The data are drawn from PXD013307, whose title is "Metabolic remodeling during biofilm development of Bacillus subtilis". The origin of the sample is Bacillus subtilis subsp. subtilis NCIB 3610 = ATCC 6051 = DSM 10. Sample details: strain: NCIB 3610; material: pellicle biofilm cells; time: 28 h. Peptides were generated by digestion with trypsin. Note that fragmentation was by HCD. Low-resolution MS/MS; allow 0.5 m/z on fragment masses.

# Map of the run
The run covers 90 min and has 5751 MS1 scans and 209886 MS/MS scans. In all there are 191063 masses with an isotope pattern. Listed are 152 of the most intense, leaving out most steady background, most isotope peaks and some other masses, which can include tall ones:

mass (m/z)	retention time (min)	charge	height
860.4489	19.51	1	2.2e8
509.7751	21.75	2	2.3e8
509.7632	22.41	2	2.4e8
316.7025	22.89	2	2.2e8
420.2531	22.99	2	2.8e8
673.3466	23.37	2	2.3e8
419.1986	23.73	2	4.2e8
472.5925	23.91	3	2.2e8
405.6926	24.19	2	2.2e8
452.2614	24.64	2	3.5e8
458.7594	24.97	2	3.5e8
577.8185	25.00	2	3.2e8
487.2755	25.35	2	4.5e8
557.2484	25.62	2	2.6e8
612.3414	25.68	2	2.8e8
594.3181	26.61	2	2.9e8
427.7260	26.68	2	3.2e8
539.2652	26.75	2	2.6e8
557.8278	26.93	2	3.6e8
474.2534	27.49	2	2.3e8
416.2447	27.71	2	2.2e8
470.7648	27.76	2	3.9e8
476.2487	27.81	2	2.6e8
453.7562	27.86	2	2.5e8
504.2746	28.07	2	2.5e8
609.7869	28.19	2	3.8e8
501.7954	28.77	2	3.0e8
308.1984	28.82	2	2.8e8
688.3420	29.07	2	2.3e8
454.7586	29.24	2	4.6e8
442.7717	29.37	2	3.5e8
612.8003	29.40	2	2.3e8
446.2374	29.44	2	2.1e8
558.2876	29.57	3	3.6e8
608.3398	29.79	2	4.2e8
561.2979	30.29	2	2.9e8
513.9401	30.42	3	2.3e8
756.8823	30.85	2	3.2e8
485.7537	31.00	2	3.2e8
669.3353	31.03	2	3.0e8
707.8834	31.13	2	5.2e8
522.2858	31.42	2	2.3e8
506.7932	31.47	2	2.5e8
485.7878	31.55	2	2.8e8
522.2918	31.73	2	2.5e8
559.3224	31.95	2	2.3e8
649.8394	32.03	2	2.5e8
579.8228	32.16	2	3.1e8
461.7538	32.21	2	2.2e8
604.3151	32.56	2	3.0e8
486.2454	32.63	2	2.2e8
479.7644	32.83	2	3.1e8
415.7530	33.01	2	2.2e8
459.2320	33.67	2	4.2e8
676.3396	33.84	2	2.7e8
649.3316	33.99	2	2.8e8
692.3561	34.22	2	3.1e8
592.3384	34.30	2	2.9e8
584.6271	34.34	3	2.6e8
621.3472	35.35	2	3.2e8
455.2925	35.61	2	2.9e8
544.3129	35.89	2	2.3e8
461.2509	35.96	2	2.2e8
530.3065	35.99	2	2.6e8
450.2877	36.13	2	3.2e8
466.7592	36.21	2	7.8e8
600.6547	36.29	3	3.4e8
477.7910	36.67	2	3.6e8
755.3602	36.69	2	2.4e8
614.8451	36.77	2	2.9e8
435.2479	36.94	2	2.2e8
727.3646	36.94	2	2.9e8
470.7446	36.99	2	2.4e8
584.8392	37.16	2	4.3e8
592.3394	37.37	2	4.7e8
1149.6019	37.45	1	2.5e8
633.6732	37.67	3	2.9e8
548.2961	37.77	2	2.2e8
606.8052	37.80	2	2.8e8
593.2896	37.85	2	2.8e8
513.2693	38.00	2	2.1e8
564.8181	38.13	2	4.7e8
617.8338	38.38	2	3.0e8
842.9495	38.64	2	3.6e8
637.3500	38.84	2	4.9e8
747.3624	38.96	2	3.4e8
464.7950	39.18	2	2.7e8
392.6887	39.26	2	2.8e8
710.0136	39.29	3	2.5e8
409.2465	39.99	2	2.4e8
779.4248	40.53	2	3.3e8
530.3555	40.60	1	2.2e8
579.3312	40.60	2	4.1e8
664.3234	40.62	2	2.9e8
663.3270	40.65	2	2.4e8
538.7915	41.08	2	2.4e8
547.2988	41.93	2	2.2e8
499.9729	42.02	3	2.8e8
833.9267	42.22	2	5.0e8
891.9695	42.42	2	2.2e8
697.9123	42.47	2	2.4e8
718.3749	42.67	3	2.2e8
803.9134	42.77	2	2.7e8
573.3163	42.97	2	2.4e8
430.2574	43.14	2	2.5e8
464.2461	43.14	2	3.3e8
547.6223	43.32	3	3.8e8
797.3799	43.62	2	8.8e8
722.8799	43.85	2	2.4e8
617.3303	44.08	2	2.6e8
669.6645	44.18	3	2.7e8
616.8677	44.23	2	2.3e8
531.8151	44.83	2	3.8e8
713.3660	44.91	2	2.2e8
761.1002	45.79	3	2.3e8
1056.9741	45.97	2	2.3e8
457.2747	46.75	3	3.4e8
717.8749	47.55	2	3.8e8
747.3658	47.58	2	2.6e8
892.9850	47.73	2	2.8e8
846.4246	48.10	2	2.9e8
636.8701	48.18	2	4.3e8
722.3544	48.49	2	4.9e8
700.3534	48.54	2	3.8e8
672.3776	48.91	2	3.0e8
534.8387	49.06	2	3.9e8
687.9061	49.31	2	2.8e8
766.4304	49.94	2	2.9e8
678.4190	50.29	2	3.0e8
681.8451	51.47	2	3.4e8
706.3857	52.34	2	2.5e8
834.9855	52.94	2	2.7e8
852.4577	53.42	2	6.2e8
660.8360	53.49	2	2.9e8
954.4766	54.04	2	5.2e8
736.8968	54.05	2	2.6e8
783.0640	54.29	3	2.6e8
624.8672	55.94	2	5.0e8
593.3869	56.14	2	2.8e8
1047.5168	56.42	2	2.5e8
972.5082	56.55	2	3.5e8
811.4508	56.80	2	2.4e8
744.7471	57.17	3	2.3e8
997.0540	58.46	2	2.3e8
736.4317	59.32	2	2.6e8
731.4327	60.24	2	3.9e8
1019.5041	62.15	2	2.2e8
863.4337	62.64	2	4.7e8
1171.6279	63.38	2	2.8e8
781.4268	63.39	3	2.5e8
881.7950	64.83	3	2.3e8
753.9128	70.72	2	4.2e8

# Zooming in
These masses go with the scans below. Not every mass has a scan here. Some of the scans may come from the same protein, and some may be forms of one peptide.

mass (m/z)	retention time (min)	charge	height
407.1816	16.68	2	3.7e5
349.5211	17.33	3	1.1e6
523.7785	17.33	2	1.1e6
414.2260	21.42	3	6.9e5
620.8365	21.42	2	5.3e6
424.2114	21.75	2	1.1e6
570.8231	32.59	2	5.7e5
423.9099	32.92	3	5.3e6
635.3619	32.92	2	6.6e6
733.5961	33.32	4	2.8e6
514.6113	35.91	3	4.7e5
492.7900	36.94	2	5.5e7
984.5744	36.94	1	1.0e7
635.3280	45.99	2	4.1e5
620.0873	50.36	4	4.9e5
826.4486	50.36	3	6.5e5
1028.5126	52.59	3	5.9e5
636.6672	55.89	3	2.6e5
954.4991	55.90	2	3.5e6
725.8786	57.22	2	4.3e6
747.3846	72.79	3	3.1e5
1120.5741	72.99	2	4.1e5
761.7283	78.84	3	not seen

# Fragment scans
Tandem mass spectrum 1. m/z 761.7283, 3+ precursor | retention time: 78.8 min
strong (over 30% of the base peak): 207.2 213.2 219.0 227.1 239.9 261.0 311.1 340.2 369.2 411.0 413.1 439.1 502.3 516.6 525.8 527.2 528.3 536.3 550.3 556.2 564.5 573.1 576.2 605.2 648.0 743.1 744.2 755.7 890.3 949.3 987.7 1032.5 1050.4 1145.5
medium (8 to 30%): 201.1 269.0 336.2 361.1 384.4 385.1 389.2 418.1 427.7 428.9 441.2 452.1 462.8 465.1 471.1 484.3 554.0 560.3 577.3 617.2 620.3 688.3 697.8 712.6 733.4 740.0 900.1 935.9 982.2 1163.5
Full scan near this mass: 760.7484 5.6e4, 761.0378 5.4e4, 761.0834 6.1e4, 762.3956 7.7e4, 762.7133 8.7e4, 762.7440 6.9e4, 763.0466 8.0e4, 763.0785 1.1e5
Fragment ions: 389.2 is y3, 502.3 is y4, 617.2 is y5, 688.3 is y6, 890.3 is y8, 227.1 is b2, 340.2 is b3, 439.1 is b4, 525.8 is b10++, 1163.5 is b11, 697.8 is b13++, 733.4 is b14++
Assignment: ILLVYATMSGNTEAMADLIEK
Conf.: strong, 90%
Source protein: Probable flavodoxin 2 (ykuP, O34589)

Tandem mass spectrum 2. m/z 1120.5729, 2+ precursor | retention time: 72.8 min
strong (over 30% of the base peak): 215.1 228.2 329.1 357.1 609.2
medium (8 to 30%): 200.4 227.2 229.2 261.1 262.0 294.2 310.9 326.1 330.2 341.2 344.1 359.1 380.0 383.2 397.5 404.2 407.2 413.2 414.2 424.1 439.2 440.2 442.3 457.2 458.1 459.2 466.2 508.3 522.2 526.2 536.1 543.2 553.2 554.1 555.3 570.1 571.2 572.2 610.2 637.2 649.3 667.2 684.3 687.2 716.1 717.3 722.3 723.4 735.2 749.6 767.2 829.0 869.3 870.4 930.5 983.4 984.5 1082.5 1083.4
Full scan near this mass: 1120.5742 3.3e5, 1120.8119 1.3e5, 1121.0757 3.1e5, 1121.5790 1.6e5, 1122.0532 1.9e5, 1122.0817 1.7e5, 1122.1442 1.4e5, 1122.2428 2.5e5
Fragment ions: 294.2 is y2, 407.2 is y3, 522.2 is y4, 609.2 is y5, 722.3 is y6, 869.3 is y7, 983.4 is y8, 1082.5 is y9, 215.1 is b2, 329.1 is b3, 442.3 is b4, 571.2 is b5, 684.3 is b6, 424.1 is b4-H2O, 553.2 is b5-H2O, 667.2 is b6-NH3, 767.2 is b7-H2O, 414.2 is a4, 543.2 is a5, 610.2 is y5 13C, 723.4 is y6 13C
Assignment: TLNIELTEDEVNFISDIFK
Conf.: very strong, 99%
Source protein: Uncharacterized oxidoreductase YccK (yccK, P46905)

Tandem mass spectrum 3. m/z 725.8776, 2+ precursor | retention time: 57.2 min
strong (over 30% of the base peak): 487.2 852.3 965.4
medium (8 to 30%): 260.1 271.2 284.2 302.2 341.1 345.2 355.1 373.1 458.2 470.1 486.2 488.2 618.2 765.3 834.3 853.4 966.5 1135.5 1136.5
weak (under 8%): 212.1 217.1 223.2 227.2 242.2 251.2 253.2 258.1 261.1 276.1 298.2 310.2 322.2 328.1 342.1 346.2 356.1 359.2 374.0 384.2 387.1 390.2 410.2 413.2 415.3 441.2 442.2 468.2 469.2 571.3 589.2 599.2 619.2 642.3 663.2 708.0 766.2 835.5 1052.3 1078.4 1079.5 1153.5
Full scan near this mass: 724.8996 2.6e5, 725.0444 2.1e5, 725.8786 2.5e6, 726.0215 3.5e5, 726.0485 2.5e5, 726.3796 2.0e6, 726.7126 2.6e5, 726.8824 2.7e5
Fragment ions: 276.1 is y2, 390.2 is y3, 487.2 is y4, 618.2 is y5, 765.3 is y6, 852.3 is y7, 965.4 is y8, 1078.4 is y9, 1135.5 is y10, 373.1 is b4, 486.2 is b5, 599.2 is b6, 258.1 is y2-H2O, 470.1 is y4-NH3, 834.3 is y7-H2O, 298.2 is b3-H2O, 355.1 is b4-H2O, 468.2 is b5-H2O, 345.2 is a4, 458.2 is a5, 571.3 is a6, 374.0 is b4 13C, 488.2 is y4 13C, 619.2 is y5 13C, 766.2 is y6 13C, 853.4 is y7 13C, 966.5 is y8 13C, 1079.5 is y9 13C, 1136.5 is y10 13C
Assignment: IAMGLLSFMPNEK
Conf.: very strong, 99%
Source protein: Protein RibT (ribT, P17622)

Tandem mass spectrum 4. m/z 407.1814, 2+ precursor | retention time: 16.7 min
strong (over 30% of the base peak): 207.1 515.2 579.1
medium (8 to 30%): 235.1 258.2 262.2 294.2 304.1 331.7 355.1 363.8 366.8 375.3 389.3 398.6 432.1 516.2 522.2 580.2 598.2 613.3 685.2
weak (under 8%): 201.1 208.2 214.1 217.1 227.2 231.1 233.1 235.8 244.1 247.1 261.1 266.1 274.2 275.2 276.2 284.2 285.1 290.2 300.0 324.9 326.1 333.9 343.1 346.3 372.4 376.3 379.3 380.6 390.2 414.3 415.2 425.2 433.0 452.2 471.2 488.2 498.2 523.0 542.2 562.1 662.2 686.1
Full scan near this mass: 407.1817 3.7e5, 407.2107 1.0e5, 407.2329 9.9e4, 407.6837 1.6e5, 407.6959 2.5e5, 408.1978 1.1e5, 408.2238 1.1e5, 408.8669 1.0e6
Fragment ions: nothing assigned
Assignment: not identified

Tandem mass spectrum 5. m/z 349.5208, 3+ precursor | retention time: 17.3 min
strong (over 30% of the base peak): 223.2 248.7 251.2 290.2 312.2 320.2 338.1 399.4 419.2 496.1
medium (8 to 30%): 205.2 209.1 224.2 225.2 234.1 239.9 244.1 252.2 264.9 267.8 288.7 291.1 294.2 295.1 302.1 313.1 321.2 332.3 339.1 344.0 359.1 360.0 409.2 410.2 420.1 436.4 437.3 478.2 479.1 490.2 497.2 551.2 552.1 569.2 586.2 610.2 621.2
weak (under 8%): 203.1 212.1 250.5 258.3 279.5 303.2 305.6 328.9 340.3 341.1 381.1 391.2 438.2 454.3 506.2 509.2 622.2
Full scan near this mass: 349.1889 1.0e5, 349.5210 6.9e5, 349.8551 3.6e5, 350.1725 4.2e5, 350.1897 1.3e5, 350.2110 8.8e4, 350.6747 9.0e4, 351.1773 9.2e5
Fragment ions: 312.2 is y2, 399.4 is y3, 496.1 is y4, 248.7 is y4++, 610.2 is y5, 305.6 is y5++, 251.2 is b2, 338.1 is b3, 437.3 is b4, 551.2 is b5, 294.2 is y2-H2O, 320.2 is b3-H2O, 223.2 is a2, 438.2 is b4 13C, 497.2 is y4 13C, 552.1 is b5 13C
Assignment: HISVNPSHR
Conf.: very strong, 99%
Source protein: Protein RibT (ribT, P17622)

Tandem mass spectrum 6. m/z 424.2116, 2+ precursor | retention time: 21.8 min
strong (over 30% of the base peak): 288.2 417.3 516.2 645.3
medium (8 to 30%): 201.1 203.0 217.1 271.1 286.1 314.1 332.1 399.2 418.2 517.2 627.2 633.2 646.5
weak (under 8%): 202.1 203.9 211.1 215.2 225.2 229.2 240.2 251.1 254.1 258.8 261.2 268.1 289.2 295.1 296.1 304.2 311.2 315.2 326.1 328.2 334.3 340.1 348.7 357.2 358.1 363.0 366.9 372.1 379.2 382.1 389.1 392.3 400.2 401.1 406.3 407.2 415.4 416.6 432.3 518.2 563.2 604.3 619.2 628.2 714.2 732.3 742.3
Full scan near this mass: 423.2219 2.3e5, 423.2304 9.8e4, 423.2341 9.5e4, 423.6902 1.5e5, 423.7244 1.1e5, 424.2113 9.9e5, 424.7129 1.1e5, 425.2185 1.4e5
Fragment ions: 288.2 is y2, 417.3 is y3, 516.2 is y4, 645.3 is y5, 732.3 is y6, 203.0 is b2, 332.1 is b3, 271.1 is y2-NH3, 399.2 is y3-H2O, 314.1 is b3-H2O, 418.2 is y3 13C, 517.2 is y4 13C, 646.5 is y5 13C
Assignment: DSEVEIR
Conf.: very strong, 99%
Source protein: Protein RibT (ribT, P17622)

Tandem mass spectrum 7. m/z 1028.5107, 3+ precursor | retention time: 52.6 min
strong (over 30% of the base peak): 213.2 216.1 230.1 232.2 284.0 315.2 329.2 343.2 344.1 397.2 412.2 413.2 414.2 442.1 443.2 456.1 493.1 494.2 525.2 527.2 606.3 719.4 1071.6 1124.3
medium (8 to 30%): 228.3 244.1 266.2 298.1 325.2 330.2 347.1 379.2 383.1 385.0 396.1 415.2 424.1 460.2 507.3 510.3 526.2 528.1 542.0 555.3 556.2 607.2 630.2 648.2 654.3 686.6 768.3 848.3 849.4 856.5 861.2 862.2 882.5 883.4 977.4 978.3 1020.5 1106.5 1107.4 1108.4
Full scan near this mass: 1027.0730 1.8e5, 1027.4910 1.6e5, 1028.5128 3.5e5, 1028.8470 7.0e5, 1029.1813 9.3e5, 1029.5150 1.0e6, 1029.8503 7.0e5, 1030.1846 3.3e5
Fragment ions: 232.2 is y2, 379.2 is y3, 493.1 is y4, 606.3 is y5, 719.4 is y6, 848.3 is y7, 977.4 is y8, 1106.5 is y9, 230.1 is b3, 343.2 is b4, 442.1 is b5, 555.3 is b6, 424.1 is b5-H2O, 443.2 is b5 13C, 849.4 is y7 13C
Assignment: GGDIVLPSVKIENNPEGEEEEELINFGR
Conf.: strong, 90%
Source protein: Probable flavodoxin 2 (ykuP, O34589)

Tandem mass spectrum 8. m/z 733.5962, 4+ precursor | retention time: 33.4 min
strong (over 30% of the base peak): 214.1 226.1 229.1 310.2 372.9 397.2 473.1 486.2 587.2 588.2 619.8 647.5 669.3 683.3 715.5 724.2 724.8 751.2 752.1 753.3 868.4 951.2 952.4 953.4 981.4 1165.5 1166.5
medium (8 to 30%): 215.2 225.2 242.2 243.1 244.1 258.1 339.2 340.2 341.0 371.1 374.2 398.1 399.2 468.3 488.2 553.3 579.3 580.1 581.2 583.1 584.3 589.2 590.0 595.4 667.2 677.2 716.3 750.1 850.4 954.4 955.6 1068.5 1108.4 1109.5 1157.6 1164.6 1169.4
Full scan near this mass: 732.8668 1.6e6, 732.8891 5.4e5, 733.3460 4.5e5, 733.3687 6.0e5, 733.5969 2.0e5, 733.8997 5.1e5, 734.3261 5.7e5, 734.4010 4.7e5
Fragment ions: nothing assigned
Assignment: unidentified

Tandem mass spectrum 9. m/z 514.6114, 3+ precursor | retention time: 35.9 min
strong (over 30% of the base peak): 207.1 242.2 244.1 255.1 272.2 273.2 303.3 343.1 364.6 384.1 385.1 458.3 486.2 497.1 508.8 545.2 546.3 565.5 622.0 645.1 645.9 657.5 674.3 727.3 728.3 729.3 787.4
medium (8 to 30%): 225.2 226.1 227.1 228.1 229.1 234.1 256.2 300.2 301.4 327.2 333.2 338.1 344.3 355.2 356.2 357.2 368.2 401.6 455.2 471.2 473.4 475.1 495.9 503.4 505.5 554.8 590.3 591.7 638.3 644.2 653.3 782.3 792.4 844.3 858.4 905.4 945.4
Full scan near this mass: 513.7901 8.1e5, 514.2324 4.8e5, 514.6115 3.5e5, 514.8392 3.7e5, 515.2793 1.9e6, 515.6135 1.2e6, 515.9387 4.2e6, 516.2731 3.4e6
Fragment ions: 303.3 is y2, 475.1 is y4, 368.2 is y6++, 792.4 is y7, 905.4 is y8, 565.5 is y10++, 622.0 is y11++, 657.5 is y12++, 495.9 is y14+++, 229.1 is b3, 300.2 is b4, 508.8 is precursor-H2O+++
Assignment: GGNALSHLGFLGDKR
Conf.: very strong, 99%
Source protein: Phosphatidylglycerol lysyltransferase (mprF, C0H3X7)

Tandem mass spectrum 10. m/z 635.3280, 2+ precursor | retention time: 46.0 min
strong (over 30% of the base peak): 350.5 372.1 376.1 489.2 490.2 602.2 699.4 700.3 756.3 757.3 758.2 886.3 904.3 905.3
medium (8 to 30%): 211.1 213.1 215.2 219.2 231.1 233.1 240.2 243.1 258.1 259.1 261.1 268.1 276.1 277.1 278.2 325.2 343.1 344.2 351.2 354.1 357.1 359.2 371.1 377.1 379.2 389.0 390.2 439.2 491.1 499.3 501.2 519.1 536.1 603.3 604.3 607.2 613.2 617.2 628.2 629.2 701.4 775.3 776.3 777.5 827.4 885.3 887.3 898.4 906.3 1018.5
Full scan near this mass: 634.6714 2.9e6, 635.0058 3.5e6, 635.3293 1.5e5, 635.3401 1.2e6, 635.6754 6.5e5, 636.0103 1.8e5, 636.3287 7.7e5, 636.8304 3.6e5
Fragment ions: 389.0 is y3, 613.2 is y5, 827.4 is y7, 898.4 is y8, 372.1 is b3, 354.1 is b3-H2O, 231.1 is a2, 344.2 is a3
Assignment: [Gln->pyro-Glu]-QFIADVSHELK
Conf.: strong, 90%
Source protein: Sensor histidine kinase YclK (yclK, P94414)

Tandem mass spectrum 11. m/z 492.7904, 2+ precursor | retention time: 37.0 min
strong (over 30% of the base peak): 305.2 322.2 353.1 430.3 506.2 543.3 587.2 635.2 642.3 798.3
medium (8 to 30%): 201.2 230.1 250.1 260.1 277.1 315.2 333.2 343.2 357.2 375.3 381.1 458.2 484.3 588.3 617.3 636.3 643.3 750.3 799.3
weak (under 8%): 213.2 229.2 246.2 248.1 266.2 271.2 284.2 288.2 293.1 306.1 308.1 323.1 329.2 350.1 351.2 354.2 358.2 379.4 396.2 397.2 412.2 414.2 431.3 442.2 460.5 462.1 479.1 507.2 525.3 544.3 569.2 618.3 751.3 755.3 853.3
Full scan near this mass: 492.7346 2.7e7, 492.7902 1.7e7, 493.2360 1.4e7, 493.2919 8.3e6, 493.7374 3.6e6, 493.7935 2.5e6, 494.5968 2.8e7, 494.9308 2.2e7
Relative to scan 7, the neutral mass is about 2098.94 Da lighter. The peaks in common include scan 7's b3, b4 and b5.
Fragment ions: 246.2 is y2, 333.2 is y3, 430.3 is y4, 543.3 is y5, 642.3 is y6, 322.2 is y6++, 755.3 is y7, 230.1 is b3, 343.2 is b4, 442.2 is b5, 229.2 is y2-NH3, 412.2 is y4-H2O, 525.3 is y5-H2O, 315.2 is a4 or y3-H2O, 431.3 is y4 13C, 544.3 is y5 13C, 643.3 is y6 13C
Assignment: GGDIVLPSVK
Conf.: very strong, 99%
Source protein: Probable flavodoxin 2 (ykuP, O34589)

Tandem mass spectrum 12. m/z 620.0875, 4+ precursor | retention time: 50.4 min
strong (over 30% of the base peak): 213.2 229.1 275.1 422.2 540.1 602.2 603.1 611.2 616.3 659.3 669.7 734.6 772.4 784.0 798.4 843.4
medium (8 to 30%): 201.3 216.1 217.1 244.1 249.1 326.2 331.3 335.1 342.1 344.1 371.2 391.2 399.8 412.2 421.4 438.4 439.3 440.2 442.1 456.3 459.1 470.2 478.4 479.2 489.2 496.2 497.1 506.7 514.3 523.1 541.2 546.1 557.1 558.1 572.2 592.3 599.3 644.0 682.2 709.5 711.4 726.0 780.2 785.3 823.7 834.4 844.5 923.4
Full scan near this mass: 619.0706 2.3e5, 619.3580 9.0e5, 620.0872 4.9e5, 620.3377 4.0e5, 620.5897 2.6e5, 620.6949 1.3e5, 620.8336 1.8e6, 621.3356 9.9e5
Fragment ions: 275.1 is y2, 616.3 is y5, 669.7 is y12++, 734.6 is y13++, 784.0 is y14++, 514.3 is b5, 798.4 is b8, 711.4 is y6-H2O, 496.2 is b5-H2O
Assignment: TPLTTINGLVEGLNSHTIPEDKK
Conf.: strong, 90%
Source protein: Sensor histidine kinase YclK (yclK, P94414)

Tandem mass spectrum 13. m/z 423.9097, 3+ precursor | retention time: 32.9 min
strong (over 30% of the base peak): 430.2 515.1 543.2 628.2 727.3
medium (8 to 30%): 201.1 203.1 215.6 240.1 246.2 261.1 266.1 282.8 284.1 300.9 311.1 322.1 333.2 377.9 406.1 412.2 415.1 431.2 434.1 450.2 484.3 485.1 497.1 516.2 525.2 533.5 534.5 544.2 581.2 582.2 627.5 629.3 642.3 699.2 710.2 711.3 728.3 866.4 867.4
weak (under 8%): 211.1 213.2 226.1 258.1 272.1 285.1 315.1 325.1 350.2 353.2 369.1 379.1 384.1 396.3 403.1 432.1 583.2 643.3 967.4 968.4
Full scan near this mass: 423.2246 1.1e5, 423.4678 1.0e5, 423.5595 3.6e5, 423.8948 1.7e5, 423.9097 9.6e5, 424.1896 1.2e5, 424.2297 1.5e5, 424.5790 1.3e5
Compared with scan 11, the neutral mass is about 285.14 Da heavier. Recurring here: scan 11's y2, y3, y4, y5, y6 and y6++. Moved by the same mass: scan 11's b3 to 515.1 (b5 here), b4 to 628.2 (b6 here), b5 to 727.3 (b7 here).
Fragment ions: 246.2 is y2, 333.2 is y3, 430.2 is y4, 215.6 is y4++, 543.2 is y5, 272.1 is y5++, 642.3 is y6, 322.1 is y6++, 515.1 is b5, 628.2 is b6, 727.3 is b7, 369.1 is y7-H2O++, 325.1 is b3-H2O, 497.1 is b5-H2O, 431.2 is y4 13C, 516.2 is b5 13C, 544.2 is y5 13C, 629.3 is b6 13C, 643.3 is y6 13C, 728.3 is b7 13C
Assignment: ERGGDIVLPSVK
Conf.: very strong, 99%
Source protein: Probable flavodoxin 2 (ykuP, O34589)

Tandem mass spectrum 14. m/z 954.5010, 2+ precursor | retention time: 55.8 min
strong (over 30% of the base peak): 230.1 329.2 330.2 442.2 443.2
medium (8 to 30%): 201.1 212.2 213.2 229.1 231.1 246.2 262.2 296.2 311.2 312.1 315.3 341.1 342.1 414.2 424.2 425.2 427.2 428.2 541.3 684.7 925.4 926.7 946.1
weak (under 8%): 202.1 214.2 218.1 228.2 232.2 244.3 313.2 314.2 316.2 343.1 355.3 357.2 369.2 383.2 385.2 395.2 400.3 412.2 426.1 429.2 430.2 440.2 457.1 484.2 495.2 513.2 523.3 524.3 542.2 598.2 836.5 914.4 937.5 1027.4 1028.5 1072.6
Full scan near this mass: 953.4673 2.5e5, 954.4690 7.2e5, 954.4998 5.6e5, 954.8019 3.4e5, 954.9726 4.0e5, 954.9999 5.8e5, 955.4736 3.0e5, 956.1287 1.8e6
Fragment ions: 598.2 is y4, 914.4 is y7, 1027.4 is y8, 230.1 is b2, 329.2 is b3, 442.2 is b4, 541.3 is b5, 212.2 is b2-H2O, 213.2 is b2-NH3, 311.2 is b3-H2O, 424.2 is b4-H2O, 523.3 is b5-H2O, 414.2 is a4, 513.2 is a5, 542.2 is b5 13C
Assignment: TQVLVPNELTQSFFER
Conf.: strong, 90%
Source protein: Protein RibT (ribT, P17622)

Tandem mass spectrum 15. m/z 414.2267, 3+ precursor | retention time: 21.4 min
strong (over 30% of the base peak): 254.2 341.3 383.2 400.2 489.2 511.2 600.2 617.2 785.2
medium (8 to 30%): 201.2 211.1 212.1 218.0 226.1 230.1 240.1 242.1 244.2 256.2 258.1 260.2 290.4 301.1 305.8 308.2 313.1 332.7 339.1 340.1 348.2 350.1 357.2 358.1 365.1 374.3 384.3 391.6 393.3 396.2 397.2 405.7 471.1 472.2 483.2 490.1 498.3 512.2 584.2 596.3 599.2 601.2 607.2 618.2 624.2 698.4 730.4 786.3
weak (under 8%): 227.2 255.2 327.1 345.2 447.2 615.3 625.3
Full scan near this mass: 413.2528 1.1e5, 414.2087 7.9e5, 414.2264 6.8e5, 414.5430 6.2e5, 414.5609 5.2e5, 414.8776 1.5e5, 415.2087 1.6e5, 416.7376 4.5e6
Fragment ions: 260.2 is y2, 374.3 is y3, 489.2 is y4, 617.2 is y5, 730.4 is y6, 254.2 is b2, 383.2 is b3, 511.2 is b4, 256.2 is b4++, 624.2 is b5, 242.1 is y2-H2O, 226.1 is a2, 384.3 is b3 13C, 490.1 is y4 13C, 512.2 is b4 13C, 618.2 is y5 13C, 625.3 is b5 13C
Assignment: RPEQLQDNLK
Conf.: very strong, 99%
Source protein: Uncharacterized oxidoreductase YccK (yccK, P46905)

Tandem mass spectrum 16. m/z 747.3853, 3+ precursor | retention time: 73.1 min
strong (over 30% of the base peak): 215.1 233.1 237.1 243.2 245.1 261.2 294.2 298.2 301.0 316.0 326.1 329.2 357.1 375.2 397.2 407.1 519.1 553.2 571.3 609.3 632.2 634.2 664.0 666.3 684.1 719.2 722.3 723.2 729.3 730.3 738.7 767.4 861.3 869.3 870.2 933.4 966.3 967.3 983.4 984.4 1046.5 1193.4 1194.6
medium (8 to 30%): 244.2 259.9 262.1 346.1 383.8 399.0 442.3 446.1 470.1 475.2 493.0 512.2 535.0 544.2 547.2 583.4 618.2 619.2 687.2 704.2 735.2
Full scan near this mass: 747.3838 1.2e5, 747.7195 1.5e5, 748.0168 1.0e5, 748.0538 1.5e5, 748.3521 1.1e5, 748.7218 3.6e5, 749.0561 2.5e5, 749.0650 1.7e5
Same neutral mass as scan 2, at another charge and at about the same time. Shared peaks include that scan's b5, b6, y2, y3, y5, y6, y7 and y8.
Fragment ions: 294.2 is y2, 407.1 is y3, 609.3 is y5, 722.3 is y6, 869.3 is y7, 983.4 is y8, 664.0 is y11++, 215.1 is b2, 329.2 is b3, 442.3 is b4, 571.3 is b5, 684.1 is b6, 704.2 is y6-H2O, 301.0 is a3, 723.2 is y6 13C, 870.2 is y7 13C, 984.4 is y8 13C
Assignment: TLNIELTEDEVNFISDIFK
Conf.: very strong, 99%
Source protein: Uncharacterized oxidoreductase YccK (yccK, P46905)

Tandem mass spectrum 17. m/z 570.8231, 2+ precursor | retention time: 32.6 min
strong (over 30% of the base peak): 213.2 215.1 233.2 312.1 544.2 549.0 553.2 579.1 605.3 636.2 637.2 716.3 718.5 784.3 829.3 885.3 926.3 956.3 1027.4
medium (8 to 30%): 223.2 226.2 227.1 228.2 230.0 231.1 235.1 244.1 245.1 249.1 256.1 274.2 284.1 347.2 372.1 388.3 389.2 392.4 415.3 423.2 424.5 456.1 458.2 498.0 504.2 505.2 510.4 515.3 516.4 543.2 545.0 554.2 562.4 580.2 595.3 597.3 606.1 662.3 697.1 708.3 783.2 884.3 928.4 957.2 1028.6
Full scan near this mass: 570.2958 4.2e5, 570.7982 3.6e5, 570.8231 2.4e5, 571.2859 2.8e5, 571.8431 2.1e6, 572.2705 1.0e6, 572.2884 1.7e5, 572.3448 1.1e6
Fragment ions: 544.2 is y5, 716.3 is y7, 829.3 is y8, 415.3 is y8++, 928.4 is y9, 1027.4 is y10, 213.2 is b2, 312.1 is b3, 597.3 is b6, 284.1 is a3, 545.0 is y5 13C, 1028.6 is y10 13C
Assignment: LVVLGDPSGQR
Conf.: very strong, 99%
Source protein: Phosphatidylglycerol lysyltransferase (mprF, C0H3X7)

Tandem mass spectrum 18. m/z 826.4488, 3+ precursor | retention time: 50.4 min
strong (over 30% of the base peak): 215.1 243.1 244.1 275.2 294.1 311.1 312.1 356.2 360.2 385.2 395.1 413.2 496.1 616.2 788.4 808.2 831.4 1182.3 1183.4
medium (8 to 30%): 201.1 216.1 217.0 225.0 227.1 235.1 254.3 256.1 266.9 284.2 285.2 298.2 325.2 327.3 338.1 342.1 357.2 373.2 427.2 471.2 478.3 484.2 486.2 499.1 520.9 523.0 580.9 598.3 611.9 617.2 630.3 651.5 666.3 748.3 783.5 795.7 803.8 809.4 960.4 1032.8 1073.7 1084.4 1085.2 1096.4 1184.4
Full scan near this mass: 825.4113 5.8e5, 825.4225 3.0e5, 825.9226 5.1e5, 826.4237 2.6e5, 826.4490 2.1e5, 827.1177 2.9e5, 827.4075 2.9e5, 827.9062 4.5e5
Fragment ions: 275.2 is y2, 616.2 is y5, 523.0 is y14+++, 312.1 is b3, 413.2 is b4, 373.2 is y3-NH3, 294.1 is b3-H2O, 395.1 is b4-H2O, 284.2 is a3, 617.2 is y5 13C
Assignment: TPLTTINGLVEGLNSHTIPEDKK
Conf.: strong, 90%
Source protein: Sensor histidine kinase YclK (yclK, P94414)

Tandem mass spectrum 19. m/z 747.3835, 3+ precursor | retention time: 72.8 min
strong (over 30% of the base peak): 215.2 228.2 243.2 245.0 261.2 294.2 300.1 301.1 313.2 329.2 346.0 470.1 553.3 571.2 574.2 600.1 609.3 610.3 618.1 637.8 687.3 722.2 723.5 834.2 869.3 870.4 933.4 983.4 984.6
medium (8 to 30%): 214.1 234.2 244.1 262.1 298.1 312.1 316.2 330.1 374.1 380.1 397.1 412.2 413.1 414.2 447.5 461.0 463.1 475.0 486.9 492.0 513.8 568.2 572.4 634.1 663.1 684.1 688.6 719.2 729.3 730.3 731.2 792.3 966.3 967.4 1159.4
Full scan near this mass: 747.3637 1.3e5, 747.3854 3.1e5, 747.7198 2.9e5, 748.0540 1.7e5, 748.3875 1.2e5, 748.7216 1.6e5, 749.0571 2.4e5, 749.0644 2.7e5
Same neutral mass as scan 2, in a different charge state and at about the same time. Shared peaks include that scan's b2, b3, b5, y2, y5, y6, y7 and y8.
Fragment ions: 294.2 is y2, 609.3 is y5, 722.2 is y6, 869.3 is y7, 983.4 is y8, 215.2 is b2, 329.2 is b3, 571.2 is b5, 312.1 is b3-NH3, 301.1 is a3, 414.2 is a4
Assignment: TLNIELTEDEVNFISDIFK
Conf.: very strong, 99%
Source protein: Uncharacterized oxidoreductase YccK (yccK, P46905)

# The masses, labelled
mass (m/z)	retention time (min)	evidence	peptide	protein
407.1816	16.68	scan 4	unknown	-
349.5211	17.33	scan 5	HISVNPSHR	ribT
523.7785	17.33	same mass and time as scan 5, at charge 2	HISVNPSHR	ribT
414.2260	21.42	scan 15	RPEQLQDNLK	yccK
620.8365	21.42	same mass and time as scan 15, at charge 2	RPEQLQDNLK	yccK
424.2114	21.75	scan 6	DSEVEIR	ribT
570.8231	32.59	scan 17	LVVLGDPSGQR	mprF
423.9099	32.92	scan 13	ERGGDIVLPSVK	ykuP
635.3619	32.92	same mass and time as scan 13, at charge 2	ERGGDIVLPSVK	ykuP
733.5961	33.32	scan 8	unknown	-
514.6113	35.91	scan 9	GGNALSHLGFLGDKR	mprF
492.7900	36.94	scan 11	GGDIVLPSVK	ykuP
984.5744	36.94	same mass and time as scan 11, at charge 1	GGDIVLPSVK	ykuP
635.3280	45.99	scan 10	[Gln->pyro-Glu]-QFIADVSHELK	yclK
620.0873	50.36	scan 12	TPLTTINGLVEGLNSHTIPEDKK	yclK
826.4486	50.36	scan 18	TPLTTINGLVEGLNSHTIPEDKK	yclK
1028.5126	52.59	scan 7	GGDIVLPSVKIENNPEGEEEEELINFGR	ykuP
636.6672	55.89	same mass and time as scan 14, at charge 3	TQVLVPNELTQSFFER	ribT
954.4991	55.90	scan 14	TQVLVPNELTQSFFER	ribT
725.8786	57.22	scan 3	IAMGLLSFMPNEK	ribT
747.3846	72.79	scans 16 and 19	TLNIELTEDEVNFISDIFK	yccK
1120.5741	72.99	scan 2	TLNIELTEDEVNFISDIFK	yccK
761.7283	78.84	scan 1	ILLVYATMSGNTEAMADLIEK	ykuP

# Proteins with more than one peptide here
- Scans 1, 7, 11 and 13: 4 peptides of Probable flavodoxin 2 (ykuP, O34589). These scans cover residues 4-24 and 112-141 of its 151 residues.
- Scans 2, 15, 16 and 19: 2 peptides of Uncharacterized oxidoreductase YccK (yccK, P46905). These scans cover residues 282-310 of its 310 residues.
- Scans 3, 5, 6 and 14: 4 peptides of Protein RibT (ribT, P17622). These scans cover residues 12-24, 63-78 and 96-111 of its 124 residues.
- Scans 9 and 17: 2 peptides of Phosphatidylglycerol lysyltransferase (mprF, C0H3X7). These scans cover residues 545-559 and 579-589 of its 856 residues.
- Scans 10, 12 and 18: 2 peptides of Sensor histidine kinase YclK (yclK, P94414). These scans cover residues 250-283 of its 473 residues.